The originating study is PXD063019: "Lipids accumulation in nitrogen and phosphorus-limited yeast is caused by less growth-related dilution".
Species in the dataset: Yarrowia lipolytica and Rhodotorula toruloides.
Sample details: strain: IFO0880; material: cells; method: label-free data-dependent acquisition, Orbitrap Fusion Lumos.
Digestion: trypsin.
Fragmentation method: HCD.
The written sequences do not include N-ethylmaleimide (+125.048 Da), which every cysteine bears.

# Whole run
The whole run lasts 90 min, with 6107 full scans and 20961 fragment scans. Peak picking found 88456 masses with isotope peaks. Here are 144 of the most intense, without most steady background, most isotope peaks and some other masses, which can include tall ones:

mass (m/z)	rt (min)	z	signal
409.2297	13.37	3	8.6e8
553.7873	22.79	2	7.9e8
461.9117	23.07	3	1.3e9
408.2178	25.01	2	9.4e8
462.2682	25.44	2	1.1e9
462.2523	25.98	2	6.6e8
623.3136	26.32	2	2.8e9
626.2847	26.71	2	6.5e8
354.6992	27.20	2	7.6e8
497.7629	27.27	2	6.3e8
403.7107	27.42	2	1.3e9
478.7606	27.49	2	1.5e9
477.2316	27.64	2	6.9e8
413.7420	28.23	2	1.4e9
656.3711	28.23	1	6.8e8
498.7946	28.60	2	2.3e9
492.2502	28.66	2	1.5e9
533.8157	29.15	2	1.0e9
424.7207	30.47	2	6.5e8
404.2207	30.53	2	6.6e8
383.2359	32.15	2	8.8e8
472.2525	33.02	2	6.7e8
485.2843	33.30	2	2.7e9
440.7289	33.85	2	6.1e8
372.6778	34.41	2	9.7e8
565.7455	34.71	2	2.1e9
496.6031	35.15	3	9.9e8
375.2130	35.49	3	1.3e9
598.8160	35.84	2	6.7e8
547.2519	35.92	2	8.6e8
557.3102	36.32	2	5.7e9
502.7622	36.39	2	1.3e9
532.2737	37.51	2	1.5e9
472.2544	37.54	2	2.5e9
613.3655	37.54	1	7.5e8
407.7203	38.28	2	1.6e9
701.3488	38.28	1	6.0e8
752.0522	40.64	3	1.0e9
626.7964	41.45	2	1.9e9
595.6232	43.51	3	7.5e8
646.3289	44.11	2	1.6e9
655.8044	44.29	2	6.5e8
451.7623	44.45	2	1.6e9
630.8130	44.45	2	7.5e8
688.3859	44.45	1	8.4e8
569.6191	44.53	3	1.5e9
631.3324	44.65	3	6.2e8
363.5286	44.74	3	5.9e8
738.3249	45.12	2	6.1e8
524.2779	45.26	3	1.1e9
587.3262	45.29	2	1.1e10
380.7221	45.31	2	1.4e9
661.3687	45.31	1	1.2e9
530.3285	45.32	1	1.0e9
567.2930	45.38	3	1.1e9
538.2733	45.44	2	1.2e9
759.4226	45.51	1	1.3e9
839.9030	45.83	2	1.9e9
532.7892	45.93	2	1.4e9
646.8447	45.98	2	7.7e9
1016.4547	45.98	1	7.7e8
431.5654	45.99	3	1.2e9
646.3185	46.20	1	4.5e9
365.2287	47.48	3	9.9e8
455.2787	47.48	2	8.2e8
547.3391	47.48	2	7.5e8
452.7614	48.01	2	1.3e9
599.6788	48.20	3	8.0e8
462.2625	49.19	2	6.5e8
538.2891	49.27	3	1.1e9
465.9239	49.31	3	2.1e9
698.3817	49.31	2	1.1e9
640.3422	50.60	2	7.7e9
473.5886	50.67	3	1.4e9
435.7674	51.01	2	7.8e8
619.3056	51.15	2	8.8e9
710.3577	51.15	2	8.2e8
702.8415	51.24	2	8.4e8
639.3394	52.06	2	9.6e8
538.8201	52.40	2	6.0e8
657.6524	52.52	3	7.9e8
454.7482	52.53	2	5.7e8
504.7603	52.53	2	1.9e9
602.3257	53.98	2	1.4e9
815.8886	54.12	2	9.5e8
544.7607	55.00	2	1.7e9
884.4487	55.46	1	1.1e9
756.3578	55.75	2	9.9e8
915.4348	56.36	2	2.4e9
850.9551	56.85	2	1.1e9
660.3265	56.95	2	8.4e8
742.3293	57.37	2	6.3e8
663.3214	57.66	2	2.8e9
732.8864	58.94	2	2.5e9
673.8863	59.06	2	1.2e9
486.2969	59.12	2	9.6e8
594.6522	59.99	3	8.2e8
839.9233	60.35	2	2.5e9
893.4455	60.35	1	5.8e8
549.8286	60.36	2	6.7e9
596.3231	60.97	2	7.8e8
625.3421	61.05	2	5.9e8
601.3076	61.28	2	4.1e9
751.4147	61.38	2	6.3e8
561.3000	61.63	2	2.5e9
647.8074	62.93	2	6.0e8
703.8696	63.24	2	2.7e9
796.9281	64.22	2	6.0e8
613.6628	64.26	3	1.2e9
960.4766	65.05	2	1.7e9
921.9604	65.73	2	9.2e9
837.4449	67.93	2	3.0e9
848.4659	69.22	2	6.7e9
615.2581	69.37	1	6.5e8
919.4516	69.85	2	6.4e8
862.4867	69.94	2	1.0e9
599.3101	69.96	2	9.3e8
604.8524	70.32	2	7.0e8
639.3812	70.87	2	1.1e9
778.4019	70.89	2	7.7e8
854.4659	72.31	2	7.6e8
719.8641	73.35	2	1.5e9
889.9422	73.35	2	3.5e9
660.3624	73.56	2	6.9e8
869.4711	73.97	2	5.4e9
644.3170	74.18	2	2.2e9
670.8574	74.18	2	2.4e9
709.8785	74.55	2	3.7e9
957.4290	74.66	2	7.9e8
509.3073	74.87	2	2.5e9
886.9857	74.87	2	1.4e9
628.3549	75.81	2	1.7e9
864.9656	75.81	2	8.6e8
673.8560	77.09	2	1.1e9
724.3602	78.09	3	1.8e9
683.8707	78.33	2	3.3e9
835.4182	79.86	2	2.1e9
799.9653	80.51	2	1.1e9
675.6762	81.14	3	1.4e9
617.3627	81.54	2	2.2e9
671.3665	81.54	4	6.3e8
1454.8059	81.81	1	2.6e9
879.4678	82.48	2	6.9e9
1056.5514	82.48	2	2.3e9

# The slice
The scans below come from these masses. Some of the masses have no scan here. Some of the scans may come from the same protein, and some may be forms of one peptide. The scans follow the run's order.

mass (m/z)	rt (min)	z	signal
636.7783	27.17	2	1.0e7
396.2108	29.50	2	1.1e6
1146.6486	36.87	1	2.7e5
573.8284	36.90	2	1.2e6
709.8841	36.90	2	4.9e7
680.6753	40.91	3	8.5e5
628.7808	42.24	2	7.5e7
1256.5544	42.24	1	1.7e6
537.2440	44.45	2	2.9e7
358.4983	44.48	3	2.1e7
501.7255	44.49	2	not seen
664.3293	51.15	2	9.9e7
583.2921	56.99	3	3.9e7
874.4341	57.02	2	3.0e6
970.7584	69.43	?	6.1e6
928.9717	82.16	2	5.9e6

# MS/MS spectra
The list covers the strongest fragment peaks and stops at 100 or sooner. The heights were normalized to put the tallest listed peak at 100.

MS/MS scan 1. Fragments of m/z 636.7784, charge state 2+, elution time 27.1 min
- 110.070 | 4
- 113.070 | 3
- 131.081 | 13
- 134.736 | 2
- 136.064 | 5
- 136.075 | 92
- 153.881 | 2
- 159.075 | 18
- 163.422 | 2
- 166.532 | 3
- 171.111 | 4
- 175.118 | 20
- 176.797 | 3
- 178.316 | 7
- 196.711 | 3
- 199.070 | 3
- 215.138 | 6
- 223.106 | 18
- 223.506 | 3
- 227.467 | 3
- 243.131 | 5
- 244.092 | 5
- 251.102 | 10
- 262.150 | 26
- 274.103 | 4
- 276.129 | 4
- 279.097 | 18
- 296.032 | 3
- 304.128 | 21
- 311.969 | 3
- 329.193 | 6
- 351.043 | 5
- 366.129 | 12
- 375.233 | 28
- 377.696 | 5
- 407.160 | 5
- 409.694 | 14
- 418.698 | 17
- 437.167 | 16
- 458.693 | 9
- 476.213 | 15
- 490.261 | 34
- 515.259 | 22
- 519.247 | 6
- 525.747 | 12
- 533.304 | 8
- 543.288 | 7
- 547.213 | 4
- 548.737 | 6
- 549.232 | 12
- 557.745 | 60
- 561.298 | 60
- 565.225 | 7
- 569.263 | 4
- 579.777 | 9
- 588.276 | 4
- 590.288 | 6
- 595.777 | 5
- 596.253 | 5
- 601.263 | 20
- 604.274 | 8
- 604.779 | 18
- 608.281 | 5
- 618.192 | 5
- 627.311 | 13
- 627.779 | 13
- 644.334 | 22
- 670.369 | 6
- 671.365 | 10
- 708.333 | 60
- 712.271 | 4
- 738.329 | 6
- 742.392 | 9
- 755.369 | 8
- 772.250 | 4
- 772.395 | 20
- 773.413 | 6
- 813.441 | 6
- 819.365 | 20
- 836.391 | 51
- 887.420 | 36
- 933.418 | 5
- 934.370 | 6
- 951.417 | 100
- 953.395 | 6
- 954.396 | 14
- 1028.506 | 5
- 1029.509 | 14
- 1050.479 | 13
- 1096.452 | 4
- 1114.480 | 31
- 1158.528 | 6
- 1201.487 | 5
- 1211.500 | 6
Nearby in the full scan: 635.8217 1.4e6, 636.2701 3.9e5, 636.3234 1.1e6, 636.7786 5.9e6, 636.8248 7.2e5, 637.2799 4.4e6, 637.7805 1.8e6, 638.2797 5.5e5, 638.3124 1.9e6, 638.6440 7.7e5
Peak labels: 175.118 y1, 262.150 y2, 375.233 y3, 490.261 y4, 561.298 y5, 708.333 y6, 836.391 y7, 418.698 y7^2, 951.417 y8, 476.213 y8^2, 1114.480 y9, 557.745 y9^2, 601.263 y10^2, 159.075 b2, 437.167 b4, 565.225 b5, 543.288 y5-H2O, 644.334 y6-CH4SO, 772.395 y7-CH4SO, 819.365 y7-NH3, 409.694 y7-H2O^2, 887.420 y8-CH4SO, 1050.479 y9-CH4SO, 525.747 y9-CH4SO^2, 548.737 y9-H2O^2, 549.232 y9-NH3^2, 569.263 y10-CH4SO^2, 304.128 b3-H2O, 547.213 b5-H2O, 131.081 a2, 604.779 prec-CH4SO^2, 627.779 prec-H2O^2, 223.106 internal SY-CO, 244.092 internal DQ, 251.102 internal SY, 279.097 internal YD, 366.129 internal SYD, 136.075 Imm-Y
Peptide: ASYDQM[Oxidation]ADLSR
Posterior probability: 0.99

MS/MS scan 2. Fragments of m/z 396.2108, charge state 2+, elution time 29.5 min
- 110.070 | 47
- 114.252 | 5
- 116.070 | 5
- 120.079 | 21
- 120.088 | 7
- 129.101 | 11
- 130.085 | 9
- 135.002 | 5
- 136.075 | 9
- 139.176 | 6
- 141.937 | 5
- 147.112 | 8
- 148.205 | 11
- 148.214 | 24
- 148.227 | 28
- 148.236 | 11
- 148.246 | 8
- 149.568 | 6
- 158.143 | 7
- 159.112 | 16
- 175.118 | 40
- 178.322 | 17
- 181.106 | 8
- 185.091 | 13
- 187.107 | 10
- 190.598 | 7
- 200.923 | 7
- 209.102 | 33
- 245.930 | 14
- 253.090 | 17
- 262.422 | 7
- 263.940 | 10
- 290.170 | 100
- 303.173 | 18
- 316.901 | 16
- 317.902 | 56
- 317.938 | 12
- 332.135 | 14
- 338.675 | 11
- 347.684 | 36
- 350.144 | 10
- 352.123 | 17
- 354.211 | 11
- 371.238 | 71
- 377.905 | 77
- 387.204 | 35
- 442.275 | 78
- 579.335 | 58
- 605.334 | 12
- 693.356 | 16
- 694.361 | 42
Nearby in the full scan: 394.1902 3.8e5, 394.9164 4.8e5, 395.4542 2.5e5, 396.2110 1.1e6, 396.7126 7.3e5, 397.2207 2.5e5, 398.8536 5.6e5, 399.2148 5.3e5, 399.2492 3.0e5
Peak labels: 175.118 y1, 371.238 y3, 442.275 y4, 579.335 y5, 290.170 y5^2, 694.361 y6, 347.684 y6^2, 350.144 b3, 354.211 y3-NH3, 338.675 y6-H2O^2, 332.135 b3-H2O, 185.091 a2, 387.204 prec-H2O^2, 181.106 internal HA-CO, 209.102 internal HA, 253.090 internal DH, 110.070 Imm-H
Peptide: PDHAPVR
Posterior probability: 0.98

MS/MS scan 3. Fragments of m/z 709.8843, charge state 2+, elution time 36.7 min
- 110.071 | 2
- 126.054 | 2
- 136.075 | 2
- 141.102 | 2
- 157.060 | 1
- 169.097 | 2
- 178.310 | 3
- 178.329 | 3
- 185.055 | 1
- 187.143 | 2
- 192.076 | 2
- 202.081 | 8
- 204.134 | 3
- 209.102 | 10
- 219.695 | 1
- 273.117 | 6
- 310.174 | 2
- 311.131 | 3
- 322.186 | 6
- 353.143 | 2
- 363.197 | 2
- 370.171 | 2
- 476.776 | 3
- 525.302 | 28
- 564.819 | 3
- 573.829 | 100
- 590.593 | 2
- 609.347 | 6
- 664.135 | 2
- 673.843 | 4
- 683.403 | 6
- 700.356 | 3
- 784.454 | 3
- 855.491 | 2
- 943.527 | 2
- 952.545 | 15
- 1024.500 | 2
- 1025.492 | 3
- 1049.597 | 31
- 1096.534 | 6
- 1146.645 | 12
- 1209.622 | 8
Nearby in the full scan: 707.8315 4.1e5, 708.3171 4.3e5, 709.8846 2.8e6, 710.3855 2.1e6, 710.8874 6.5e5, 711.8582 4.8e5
Peak labels: 204.134 y2, 683.403 y7, 784.454 y8, 855.491 y9, 952.545 y10, 476.776 y10^2, 1049.597 y11, 525.302 y11^2, 1146.645 y12, 573.829 y12^2, 609.347 y13^2, 202.081 b2, 273.117 b3, 370.171 b4, 564.819 y12-H2O^2, 185.055 b2-NH3, 353.143 b4-NH3, 141.102 internal AP-CO, 169.097 internal AP
Peptide: SNAPPPATPAPTIGK
Posterior probability: 0.99

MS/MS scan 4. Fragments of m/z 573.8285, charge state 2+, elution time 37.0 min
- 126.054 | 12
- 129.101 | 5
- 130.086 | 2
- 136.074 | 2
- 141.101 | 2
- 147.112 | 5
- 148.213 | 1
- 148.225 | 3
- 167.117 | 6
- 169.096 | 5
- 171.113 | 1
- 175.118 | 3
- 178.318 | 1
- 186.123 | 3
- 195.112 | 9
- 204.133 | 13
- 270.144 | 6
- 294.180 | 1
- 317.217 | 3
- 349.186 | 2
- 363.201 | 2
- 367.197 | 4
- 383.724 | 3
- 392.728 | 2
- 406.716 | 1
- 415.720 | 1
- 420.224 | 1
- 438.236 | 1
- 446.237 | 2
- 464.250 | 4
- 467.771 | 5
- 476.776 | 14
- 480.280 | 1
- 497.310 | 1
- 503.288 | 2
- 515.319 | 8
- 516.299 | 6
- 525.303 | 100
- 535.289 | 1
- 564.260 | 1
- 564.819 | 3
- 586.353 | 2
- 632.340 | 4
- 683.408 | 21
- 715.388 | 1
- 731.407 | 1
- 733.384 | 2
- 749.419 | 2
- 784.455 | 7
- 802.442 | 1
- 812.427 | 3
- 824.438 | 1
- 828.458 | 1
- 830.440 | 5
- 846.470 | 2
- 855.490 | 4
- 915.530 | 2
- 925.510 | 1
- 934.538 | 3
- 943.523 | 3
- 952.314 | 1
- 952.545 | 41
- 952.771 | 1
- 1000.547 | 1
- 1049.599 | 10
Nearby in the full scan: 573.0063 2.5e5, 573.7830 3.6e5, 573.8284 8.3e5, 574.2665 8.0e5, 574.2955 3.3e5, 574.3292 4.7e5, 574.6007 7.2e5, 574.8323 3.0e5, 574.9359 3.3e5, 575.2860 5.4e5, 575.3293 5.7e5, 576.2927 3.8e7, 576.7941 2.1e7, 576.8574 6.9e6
Against scan 3, the neutral mass is about 272.11 Da lighter. The two peak together, so the shorter may have broken off the longer in the ion source. Shared peaks include scan 3's y2, y7, y8, y9, y10, y10^2, y11 and y11^2.
Peak labels: 147.112 y1, 204.133 y2, 317.217 y3, 515.319 y5, 586.353 y6, 683.408 y7, 784.455 y8, 392.728 y8^2, 855.490 y9, 952.545 y10, 476.776 y10^2, 1049.599 y11, 525.303 y11^2, 195.112 b2, 363.201 b4, 464.250 b5, 632.340 b7, 830.440 b9, 943.523 b10, 1000.547 b11, 129.101 y1-H2O, 130.086 y1-NH3, 186.123 y2-H2O, 497.310 y5-H2O, 383.724 y8-H2O^2, 934.538 y10-H2O, 467.771 y10-H2O^2, 516.299 y11-H2O^2, 446.237 b5-H2O, 812.427 b9-H2O, 925.510 b10-H2O, 167.117 a2, 802.442 a9, 915.530 a10, 564.819 prec-H2O^2, 141.101 internal PA-CO, 169.096 internal PA, 171.113 internal IG, 270.144 internal PAT, 367.197 internal PPAT, 438.236 internal PATPA, 480.280 internal PAPTI, 535.289 internal PPATPA
Peptide: PPPATPAPTIGK
Posterior probability: 0.99

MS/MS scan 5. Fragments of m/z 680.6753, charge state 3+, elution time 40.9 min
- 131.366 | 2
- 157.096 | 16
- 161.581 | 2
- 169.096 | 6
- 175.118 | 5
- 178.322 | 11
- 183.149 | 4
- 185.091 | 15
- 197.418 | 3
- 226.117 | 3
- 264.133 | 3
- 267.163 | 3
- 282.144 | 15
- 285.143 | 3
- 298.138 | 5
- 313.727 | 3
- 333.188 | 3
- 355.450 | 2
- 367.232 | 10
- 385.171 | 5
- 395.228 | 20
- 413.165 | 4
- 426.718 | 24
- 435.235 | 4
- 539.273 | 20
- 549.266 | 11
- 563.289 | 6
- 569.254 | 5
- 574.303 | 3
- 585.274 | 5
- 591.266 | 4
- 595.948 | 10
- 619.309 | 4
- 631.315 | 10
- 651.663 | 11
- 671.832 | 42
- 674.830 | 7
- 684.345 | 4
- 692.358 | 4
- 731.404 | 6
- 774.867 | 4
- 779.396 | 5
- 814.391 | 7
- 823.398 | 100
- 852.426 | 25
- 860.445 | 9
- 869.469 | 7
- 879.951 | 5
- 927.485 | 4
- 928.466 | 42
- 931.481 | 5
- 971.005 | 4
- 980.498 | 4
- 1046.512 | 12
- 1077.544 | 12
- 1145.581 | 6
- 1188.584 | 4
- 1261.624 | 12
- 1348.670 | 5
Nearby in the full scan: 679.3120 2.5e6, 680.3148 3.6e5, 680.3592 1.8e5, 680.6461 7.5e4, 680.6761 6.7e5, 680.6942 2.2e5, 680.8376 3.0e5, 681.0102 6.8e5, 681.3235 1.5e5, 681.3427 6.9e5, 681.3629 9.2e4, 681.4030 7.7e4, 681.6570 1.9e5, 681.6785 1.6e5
Peak labels: 175.118 y1, 333.188 y3, 585.274 y5, 684.345 y6, 852.426 y8, 426.718 y8^2, 980.498 y10, 1077.544 y11, 539.273 y11^2, 1261.624 y13, 631.315 y13^2, 1348.670 y14, 674.830 y14^2, 774.867 y16^2, 823.398 y17^2, 879.951 y18^2, 928.466 y19^2, 619.309 y19^3, 651.663 y20^3, 185.091 b2, 282.144 b3, 395.228 b4, 692.358 b7, 779.396 b8, 1188.584 b13, 814.391 y17-H2O^2, 264.133 b3-H2O, 157.096 a2, 367.232 a4, 169.096 internal PA, 226.117 internal PGA, 298.138 internal PAE, 385.171 internal PAES, 569.254 internal PAESPS
Peptide: SPPLPAESPSPGAPAVHDSAR
Posterior probability: 0.99

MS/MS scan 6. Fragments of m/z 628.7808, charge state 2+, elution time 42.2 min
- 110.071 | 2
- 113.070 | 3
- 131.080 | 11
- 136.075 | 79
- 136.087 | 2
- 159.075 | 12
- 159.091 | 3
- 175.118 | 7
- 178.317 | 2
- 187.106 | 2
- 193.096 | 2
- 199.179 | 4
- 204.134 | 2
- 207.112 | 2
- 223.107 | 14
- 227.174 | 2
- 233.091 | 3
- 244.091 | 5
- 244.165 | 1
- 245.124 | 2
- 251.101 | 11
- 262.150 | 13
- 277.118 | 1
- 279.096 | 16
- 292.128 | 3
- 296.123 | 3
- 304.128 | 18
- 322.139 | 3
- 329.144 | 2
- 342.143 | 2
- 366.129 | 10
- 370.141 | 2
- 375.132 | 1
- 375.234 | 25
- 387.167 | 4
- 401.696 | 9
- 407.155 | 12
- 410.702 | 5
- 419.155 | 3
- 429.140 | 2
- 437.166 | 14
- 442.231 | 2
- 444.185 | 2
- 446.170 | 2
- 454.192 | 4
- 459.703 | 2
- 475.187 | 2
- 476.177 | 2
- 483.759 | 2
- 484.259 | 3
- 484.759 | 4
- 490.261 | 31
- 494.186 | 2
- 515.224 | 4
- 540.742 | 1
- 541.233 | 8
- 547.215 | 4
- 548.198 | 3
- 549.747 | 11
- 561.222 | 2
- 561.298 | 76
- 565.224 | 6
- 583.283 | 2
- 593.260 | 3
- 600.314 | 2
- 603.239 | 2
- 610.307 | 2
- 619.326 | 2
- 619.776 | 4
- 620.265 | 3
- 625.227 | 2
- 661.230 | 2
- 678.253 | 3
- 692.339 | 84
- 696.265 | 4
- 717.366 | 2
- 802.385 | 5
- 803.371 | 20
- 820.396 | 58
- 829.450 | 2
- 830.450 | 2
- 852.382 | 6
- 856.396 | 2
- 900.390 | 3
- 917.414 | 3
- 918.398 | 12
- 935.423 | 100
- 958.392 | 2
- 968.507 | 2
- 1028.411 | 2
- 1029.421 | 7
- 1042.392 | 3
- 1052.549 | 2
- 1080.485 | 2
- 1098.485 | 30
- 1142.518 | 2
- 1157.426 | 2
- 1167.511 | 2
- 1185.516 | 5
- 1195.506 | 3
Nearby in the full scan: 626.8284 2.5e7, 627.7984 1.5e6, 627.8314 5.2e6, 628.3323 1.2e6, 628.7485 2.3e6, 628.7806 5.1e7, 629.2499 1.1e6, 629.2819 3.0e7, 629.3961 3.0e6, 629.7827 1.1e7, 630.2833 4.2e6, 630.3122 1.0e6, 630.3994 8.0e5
Against scan 1, this peptide measures about 16.00 Da lighter. Recurring here: scan 1's b2, b4, b5, y1, y2, y3, y4 and y5. Moved by the same mass, divided by the ion's charge: that scan's y6 to 692.339, y7 to 820.396, y7^2 to 410.702, y8 to 935.423, y9 to 1098.485.
Peak labels: 175.118 y1, 262.150 y2, 375.234 y3, 490.261 y4, 561.298 y5, 692.339 y6, 820.396 y7, 410.702 y7^2, 935.423 y8, 1098.485 y9, 549.747 y9^2, 1185.516 y10, 593.260 y10^2, 159.075 b2, 322.139 b3, 437.166 b4, 565.224 b5, 696.265 b6, 245.124 y2-NH3, 802.385 y7-H2O, 803.371 y7-NH3, 401.696 y7-H2O^2, 917.414 y8-H2O, 918.398 y8-NH3, 459.703 y8-NH3^2, 1080.485 y9-H2O, 540.742 y9-H2O^2, 541.233 y9-NH3^2, 1167.511 y10-H2O, 304.128 b3-H2O, 419.155 b4-H2O, 547.215 b5-H2O, 548.198 b5-NH3, 678.253 b6-H2O, 131.080 a2, 619.776 prec-H2O^2, 620.265 prec-NH3^2, 223.107 internal SY-CO, 233.091 internal SY-H2O, 244.091 internal DQ, 251.101 internal SY, 279.096 internal YD, 366.129 internal SYD, 375.132 internal DQM, 407.155 internal YDQ, 446.170 internal DQMA, 494.186 internal SYDQ, 136.075 Imm-Y
Peptide: ASYDQMADLSR
Posterior probability: 0.99

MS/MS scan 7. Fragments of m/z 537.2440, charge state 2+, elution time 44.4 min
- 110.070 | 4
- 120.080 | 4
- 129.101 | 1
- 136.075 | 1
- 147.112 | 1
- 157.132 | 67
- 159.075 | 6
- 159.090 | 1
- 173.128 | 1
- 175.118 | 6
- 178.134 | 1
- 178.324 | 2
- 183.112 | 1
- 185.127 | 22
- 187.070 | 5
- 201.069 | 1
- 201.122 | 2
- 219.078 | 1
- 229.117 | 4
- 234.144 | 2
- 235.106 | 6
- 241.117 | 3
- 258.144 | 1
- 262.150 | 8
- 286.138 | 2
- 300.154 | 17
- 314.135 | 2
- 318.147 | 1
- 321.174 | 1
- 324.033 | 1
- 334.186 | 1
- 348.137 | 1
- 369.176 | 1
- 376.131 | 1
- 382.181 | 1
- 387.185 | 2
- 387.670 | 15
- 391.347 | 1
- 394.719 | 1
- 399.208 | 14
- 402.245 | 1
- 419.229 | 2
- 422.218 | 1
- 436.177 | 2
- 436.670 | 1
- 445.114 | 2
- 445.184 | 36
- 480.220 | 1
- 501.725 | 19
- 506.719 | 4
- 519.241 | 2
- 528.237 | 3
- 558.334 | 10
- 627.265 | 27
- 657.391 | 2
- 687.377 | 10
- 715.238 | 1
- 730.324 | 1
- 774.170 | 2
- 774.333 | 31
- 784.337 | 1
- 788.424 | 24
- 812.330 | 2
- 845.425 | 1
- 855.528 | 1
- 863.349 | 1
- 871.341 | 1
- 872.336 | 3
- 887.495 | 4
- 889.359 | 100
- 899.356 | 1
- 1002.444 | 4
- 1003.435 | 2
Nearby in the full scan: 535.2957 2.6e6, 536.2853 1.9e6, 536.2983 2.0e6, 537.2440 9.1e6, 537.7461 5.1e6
Peak labels: 175.118 y1, 262.150 y2, 399.208 y3, 627.265 y4, 314.135 y4^2, 774.333 y5, 387.670 y5^2, 889.359 y6, 445.184 y6^2, 1002.444 y7, 501.725 y7^2, 185.127 b2, 300.154 b3, 812.330 b6, 382.181 y3-NH3, 871.341 y6-H2O, 872.336 y6-NH3, 436.177 y6-H2O^2, 436.670 y6-NH3^2, 157.132 a2, 784.337 a6, 528.237 prec-H2O^2, 201.122 internal LD-CO, 229.117 internal LD, 348.137 internal FC-CO, 376.131 internal FC, 110.070 Imm-H, 120.080 Imm-F
Peptide: ALDFCHSR
Posterior probability: 0.99

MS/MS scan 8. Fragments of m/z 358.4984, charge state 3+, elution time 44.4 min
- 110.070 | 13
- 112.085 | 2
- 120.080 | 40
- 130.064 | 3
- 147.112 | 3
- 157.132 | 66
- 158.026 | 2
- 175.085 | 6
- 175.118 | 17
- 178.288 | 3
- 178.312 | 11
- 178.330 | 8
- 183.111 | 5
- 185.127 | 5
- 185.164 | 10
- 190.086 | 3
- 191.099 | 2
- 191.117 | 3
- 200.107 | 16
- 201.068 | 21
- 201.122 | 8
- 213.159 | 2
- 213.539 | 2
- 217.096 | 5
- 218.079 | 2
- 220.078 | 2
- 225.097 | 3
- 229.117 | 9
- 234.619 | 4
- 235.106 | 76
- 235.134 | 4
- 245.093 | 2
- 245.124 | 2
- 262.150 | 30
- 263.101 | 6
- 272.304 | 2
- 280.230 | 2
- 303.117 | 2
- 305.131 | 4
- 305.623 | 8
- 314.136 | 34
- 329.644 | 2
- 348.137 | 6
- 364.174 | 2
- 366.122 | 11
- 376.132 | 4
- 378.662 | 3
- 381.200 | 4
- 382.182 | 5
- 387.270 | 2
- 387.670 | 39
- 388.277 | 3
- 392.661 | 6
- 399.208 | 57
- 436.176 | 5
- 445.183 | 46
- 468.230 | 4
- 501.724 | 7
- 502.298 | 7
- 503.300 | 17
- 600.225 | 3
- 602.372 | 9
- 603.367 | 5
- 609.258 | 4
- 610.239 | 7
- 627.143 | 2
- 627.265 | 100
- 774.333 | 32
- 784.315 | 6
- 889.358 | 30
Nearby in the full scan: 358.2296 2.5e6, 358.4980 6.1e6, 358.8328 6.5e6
The same neutral mass as scan 7, at another charge and at about the same time. Shared peaks include that scan's y3, y4, y4^2, y5, y5^2, y6, y6^2 and y7^2.
Peak labels: 175.118 y1, 262.150 y2, 399.208 y3, 200.107 y3^2, 627.265 y4, 314.136 y4^2, 774.333 y5, 387.670 y5^2, 889.358 y6, 445.183 y6^2, 501.724 y7^2, 185.127 b2, 245.124 y2-NH3, 381.200 y3-H2O, 382.182 y3-NH3, 609.258 y4-H2O, 610.239 y4-NH3, 305.131 y4-H2O^2, 305.623 y4-NH3^2, 378.662 y5-H2O^2, 436.176 y6-H2O^2, 157.132 a2, 201.122 internal LD-CO, 225.097 internal HS, 229.117 internal LD, 235.106 internal DF-CO, 263.101 internal DF, 348.137 internal FC-CO, 366.122 internal CH, 376.132 internal FC, 600.225 internal FCHS, 110.070 Imm-H, 112.085 Imm-R-NH3, 120.080 Imm-F
Peptide: ALDFCHSR
Posterior probability: 0.99

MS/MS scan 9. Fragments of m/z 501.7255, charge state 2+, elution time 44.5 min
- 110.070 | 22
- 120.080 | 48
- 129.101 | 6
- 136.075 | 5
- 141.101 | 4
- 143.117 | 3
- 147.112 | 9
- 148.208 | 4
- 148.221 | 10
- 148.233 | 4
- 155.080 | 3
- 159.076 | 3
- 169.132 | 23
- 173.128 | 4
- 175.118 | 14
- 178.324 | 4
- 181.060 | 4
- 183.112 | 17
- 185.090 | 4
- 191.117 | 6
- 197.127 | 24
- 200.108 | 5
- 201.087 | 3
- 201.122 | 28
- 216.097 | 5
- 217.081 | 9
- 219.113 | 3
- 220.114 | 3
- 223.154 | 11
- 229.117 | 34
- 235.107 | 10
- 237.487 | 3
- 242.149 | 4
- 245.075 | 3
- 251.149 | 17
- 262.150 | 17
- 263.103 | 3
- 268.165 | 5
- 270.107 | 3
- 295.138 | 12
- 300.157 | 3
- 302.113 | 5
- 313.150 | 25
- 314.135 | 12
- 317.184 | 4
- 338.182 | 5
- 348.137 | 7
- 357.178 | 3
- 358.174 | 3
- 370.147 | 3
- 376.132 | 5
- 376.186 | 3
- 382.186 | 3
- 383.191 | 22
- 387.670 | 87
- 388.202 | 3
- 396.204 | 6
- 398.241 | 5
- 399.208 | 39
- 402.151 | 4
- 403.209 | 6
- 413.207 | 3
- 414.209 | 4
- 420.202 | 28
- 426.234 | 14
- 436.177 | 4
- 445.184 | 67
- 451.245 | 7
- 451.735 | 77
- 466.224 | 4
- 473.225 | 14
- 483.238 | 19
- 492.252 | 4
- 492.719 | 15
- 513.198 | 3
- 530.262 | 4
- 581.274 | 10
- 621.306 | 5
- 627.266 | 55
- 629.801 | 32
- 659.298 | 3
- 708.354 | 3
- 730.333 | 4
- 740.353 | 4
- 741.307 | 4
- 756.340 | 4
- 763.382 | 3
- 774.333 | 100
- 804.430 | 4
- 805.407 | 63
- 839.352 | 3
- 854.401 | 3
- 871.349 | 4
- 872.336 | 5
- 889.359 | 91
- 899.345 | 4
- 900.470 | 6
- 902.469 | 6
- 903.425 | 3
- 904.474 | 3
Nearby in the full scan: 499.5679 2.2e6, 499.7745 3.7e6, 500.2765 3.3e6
Relative to scan 8, this peptide measures about 71.04 Da lighter. The peaks in common include that scan's y2, y3, y4, y4^2, y5, y5^2, y6 and y6^2.
Peak labels: 175.118 y1, 262.150 y2, 399.208 y3, 627.266 y4, 314.135 y4^2, 774.333 y5, 387.670 y5^2, 889.359 y6, 445.184 y6^2, 229.117 b2, 376.186 b3, 741.307 b5, 382.186 y3-NH3, 871.349 y6-H2O, 872.336 y6-NH3, 436.177 y6-H2O^2, 358.174 b3-H2O, 201.122 a2, 492.719 prec-H2O^2, 235.107 internal DF-CO, 263.103 internal DF, 348.137 internal FC-CO, 376.132 internal FC, 110.070 Imm-H, 120.080 Imm-F
Peptide: LDFCHSR
Posterior probability: 0.99

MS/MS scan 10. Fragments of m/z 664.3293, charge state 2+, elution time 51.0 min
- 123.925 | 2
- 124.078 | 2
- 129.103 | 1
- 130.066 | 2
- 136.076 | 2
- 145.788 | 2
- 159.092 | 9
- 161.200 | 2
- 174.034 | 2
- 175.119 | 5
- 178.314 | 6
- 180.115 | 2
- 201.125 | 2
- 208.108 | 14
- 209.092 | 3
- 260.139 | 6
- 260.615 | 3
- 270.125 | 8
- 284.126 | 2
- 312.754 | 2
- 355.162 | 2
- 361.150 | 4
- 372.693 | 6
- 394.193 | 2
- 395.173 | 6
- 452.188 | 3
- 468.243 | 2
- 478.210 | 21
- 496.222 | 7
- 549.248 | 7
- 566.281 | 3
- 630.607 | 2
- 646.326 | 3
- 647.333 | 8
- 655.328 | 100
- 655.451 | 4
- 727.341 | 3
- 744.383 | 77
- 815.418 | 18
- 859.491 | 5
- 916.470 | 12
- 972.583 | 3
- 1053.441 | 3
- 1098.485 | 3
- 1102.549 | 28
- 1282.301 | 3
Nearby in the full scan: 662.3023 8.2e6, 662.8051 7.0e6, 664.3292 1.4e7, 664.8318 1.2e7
Peak labels: 175.119 y1, 647.333 y5, 744.383 y6, 372.693 y6^2, 815.418 y7, 916.470 y8, 1102.549 y9, 208.108 b2-H2O, 209.092 b2-NH3, 394.193 b3-H2O, 395.173 b3-NH3, 496.222 b4-NH3, 566.281 b5-H2O, 655.328 prec-H2O^2, 159.092 Imm-W
Peptide: QPWTAPGTQWR
Posterior probability: 0.99

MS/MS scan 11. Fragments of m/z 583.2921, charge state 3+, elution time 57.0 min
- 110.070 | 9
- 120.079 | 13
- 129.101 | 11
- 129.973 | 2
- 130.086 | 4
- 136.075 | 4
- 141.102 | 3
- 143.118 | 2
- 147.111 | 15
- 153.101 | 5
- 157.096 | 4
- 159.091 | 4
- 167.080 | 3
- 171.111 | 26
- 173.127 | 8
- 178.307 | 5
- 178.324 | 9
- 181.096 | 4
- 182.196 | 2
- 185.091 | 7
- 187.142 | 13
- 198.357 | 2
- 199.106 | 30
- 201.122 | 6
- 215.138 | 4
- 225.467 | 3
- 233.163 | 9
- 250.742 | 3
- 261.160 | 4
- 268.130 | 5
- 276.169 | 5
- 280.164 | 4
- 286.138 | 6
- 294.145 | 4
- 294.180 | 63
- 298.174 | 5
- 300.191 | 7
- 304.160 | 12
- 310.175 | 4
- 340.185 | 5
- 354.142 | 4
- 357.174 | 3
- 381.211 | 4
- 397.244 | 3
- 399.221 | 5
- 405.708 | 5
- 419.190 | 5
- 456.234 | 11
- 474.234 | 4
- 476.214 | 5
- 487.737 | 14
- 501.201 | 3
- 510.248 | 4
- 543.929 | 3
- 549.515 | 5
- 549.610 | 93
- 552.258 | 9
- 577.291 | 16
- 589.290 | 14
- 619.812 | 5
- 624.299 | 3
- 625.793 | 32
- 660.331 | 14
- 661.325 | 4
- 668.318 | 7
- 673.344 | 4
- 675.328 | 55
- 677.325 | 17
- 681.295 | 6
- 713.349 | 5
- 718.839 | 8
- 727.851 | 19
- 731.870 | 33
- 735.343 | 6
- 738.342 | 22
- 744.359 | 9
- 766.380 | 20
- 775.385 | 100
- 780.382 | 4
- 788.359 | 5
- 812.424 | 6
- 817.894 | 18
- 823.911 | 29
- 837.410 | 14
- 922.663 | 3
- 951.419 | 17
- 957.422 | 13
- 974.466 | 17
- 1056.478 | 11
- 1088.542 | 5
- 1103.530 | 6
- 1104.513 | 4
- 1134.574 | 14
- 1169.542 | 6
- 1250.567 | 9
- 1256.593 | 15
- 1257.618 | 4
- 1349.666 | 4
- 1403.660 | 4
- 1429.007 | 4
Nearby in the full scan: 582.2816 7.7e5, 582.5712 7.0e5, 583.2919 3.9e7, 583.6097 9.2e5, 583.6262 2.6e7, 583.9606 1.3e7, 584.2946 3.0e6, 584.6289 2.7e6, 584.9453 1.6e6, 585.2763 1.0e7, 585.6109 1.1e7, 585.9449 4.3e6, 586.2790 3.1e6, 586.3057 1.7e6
Peak labels: 147.111 y1, 294.180 y2, 510.248 y4, 624.299 y5, 738.342 y6, 837.410 y7, 974.466 y8, 487.737 y8^2, 552.258 y9^2, 1250.567 y10, 625.793 y10^2, 675.328 y11^2, 731.870 y12^2, 775.385 y13^2, 823.911 y14^2, 549.610 y14^3, 199.106 b2, 286.138 b3, 399.221 b4, 456.234 b8^2, 619.812 b11^2, 727.851 b13^2, 129.101 y1-H2O, 130.086 y1-NH3, 276.169 y2-H2O, 766.380 y13-H2O^2, 181.096 b2-H2O, 268.130 b3-H2O, 381.211 b4-H2O, 661.325 b12-H2O^2, 718.839 b13-H2O^2, 171.111 a2, 577.291 prec-H2O^3, 157.096 internal PS-CO, 167.080 internal PS-H2O, 173.127 internal SL-CO, 185.091 internal PS, 201.122 internal SL, 280.164 internal PSL-H2O, 298.174 internal PSL, 300.191 internal SLV, 397.244 internal PSLV, 110.070 Imm-H, 120.079 Imm-F
Peptide: TPSLVFEHVNNTDFK
Posterior probability: 0.99

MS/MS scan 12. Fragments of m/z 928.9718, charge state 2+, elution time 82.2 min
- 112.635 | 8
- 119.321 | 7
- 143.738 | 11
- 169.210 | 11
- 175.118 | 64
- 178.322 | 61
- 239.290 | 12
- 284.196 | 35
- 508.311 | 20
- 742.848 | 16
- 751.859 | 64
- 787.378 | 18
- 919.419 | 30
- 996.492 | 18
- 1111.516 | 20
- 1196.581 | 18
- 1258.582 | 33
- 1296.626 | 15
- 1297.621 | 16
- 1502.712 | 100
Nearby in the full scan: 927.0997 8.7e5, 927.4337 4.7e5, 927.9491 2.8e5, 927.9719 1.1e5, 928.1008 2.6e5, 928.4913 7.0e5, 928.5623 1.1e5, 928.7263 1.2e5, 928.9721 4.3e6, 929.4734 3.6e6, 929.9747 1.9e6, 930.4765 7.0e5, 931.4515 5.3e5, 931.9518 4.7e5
Peak labels: 175.118 y1, 996.492 y10, 1111.516 y11, 1258.582 y12, 1502.712 y14, 751.859 y14^2, 787.378 y15^2, 284.196 b3, 742.848 y14-H2O^2
Peptide: IGLAPFFDTSASSSTLSR
Posterior probability: 0.90

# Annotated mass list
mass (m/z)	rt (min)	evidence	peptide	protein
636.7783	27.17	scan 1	ASYDQM[Oxidation]ADLSR	Two-component response regulator (A0A511KMX2)
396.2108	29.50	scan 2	PDHAPVR	PX domain-containing protein (A0A2T0AF50)
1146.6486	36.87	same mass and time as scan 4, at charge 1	PPPATPAPTIGK	Two-component response regulator (A0A511KMX2)
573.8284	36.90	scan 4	PPPATPAPTIGK	Two-component response regulator (A0A511KMX2)
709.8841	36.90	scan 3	SNAPPPATPAPTIGK	Two-component response regulator (A0A511KMX2)
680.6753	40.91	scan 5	SPPLPAESPSPGAPAVHDSAR	PX domain-containing protein (A0A2T0AF50)
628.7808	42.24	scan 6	ASYDQMADLSR	Two-component response regulator (A0A511KMX2)
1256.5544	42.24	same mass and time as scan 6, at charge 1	ASYDQMADLSR	Two-component response regulator (A0A511KMX2)
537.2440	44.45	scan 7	ALDFCHSR	Casein kinase II subunit alpha (A0A511KLM5)
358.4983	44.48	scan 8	ALDFCHSR	Casein kinase II subunit alpha (A0A511KLM5)
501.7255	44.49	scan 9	LDFCHSR	Casein kinase II subunit alpha (A0A511KLM5)
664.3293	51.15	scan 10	QPWTAPGTQWR	Two-component response regulator (A0A511KMX2)
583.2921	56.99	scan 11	TPSLVFEHVNNTDFK	Casein kinase II subunit alpha (A0A511KLM5)
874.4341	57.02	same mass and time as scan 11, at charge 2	TPSLVFEHVNNTDFK	Casein kinase II subunit alpha (A0A511KLM5)
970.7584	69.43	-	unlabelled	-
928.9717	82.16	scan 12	IGLAPFFDTSASSSTLSR	PX domain-containing protein (A0A2T0AF50)

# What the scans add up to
- Scans 1, 3, 4, 6 and 10: 4 peptides of Two-component response regulator (Rt10032_c16g5746, A0A511KMX2). These scans cover residues 358-368, 741-751 and 920-934 of its 1131 residues.
- Scans 2, 5 and 12: 3 peptides of PX domain-containing protein (AAT19DRAFT_12036, A0A2T0AF50). These scans cover residues 104-110, 515-535 and 680-697 of its 1245 residues.
- Scans 7, 8, 9 and 11: 3 peptides of Casein kinase II subunit alpha (Rt10032_c11g4401, A0A511KLM5). These scans cover residues 114-128 and 149-156 of its 351 residues.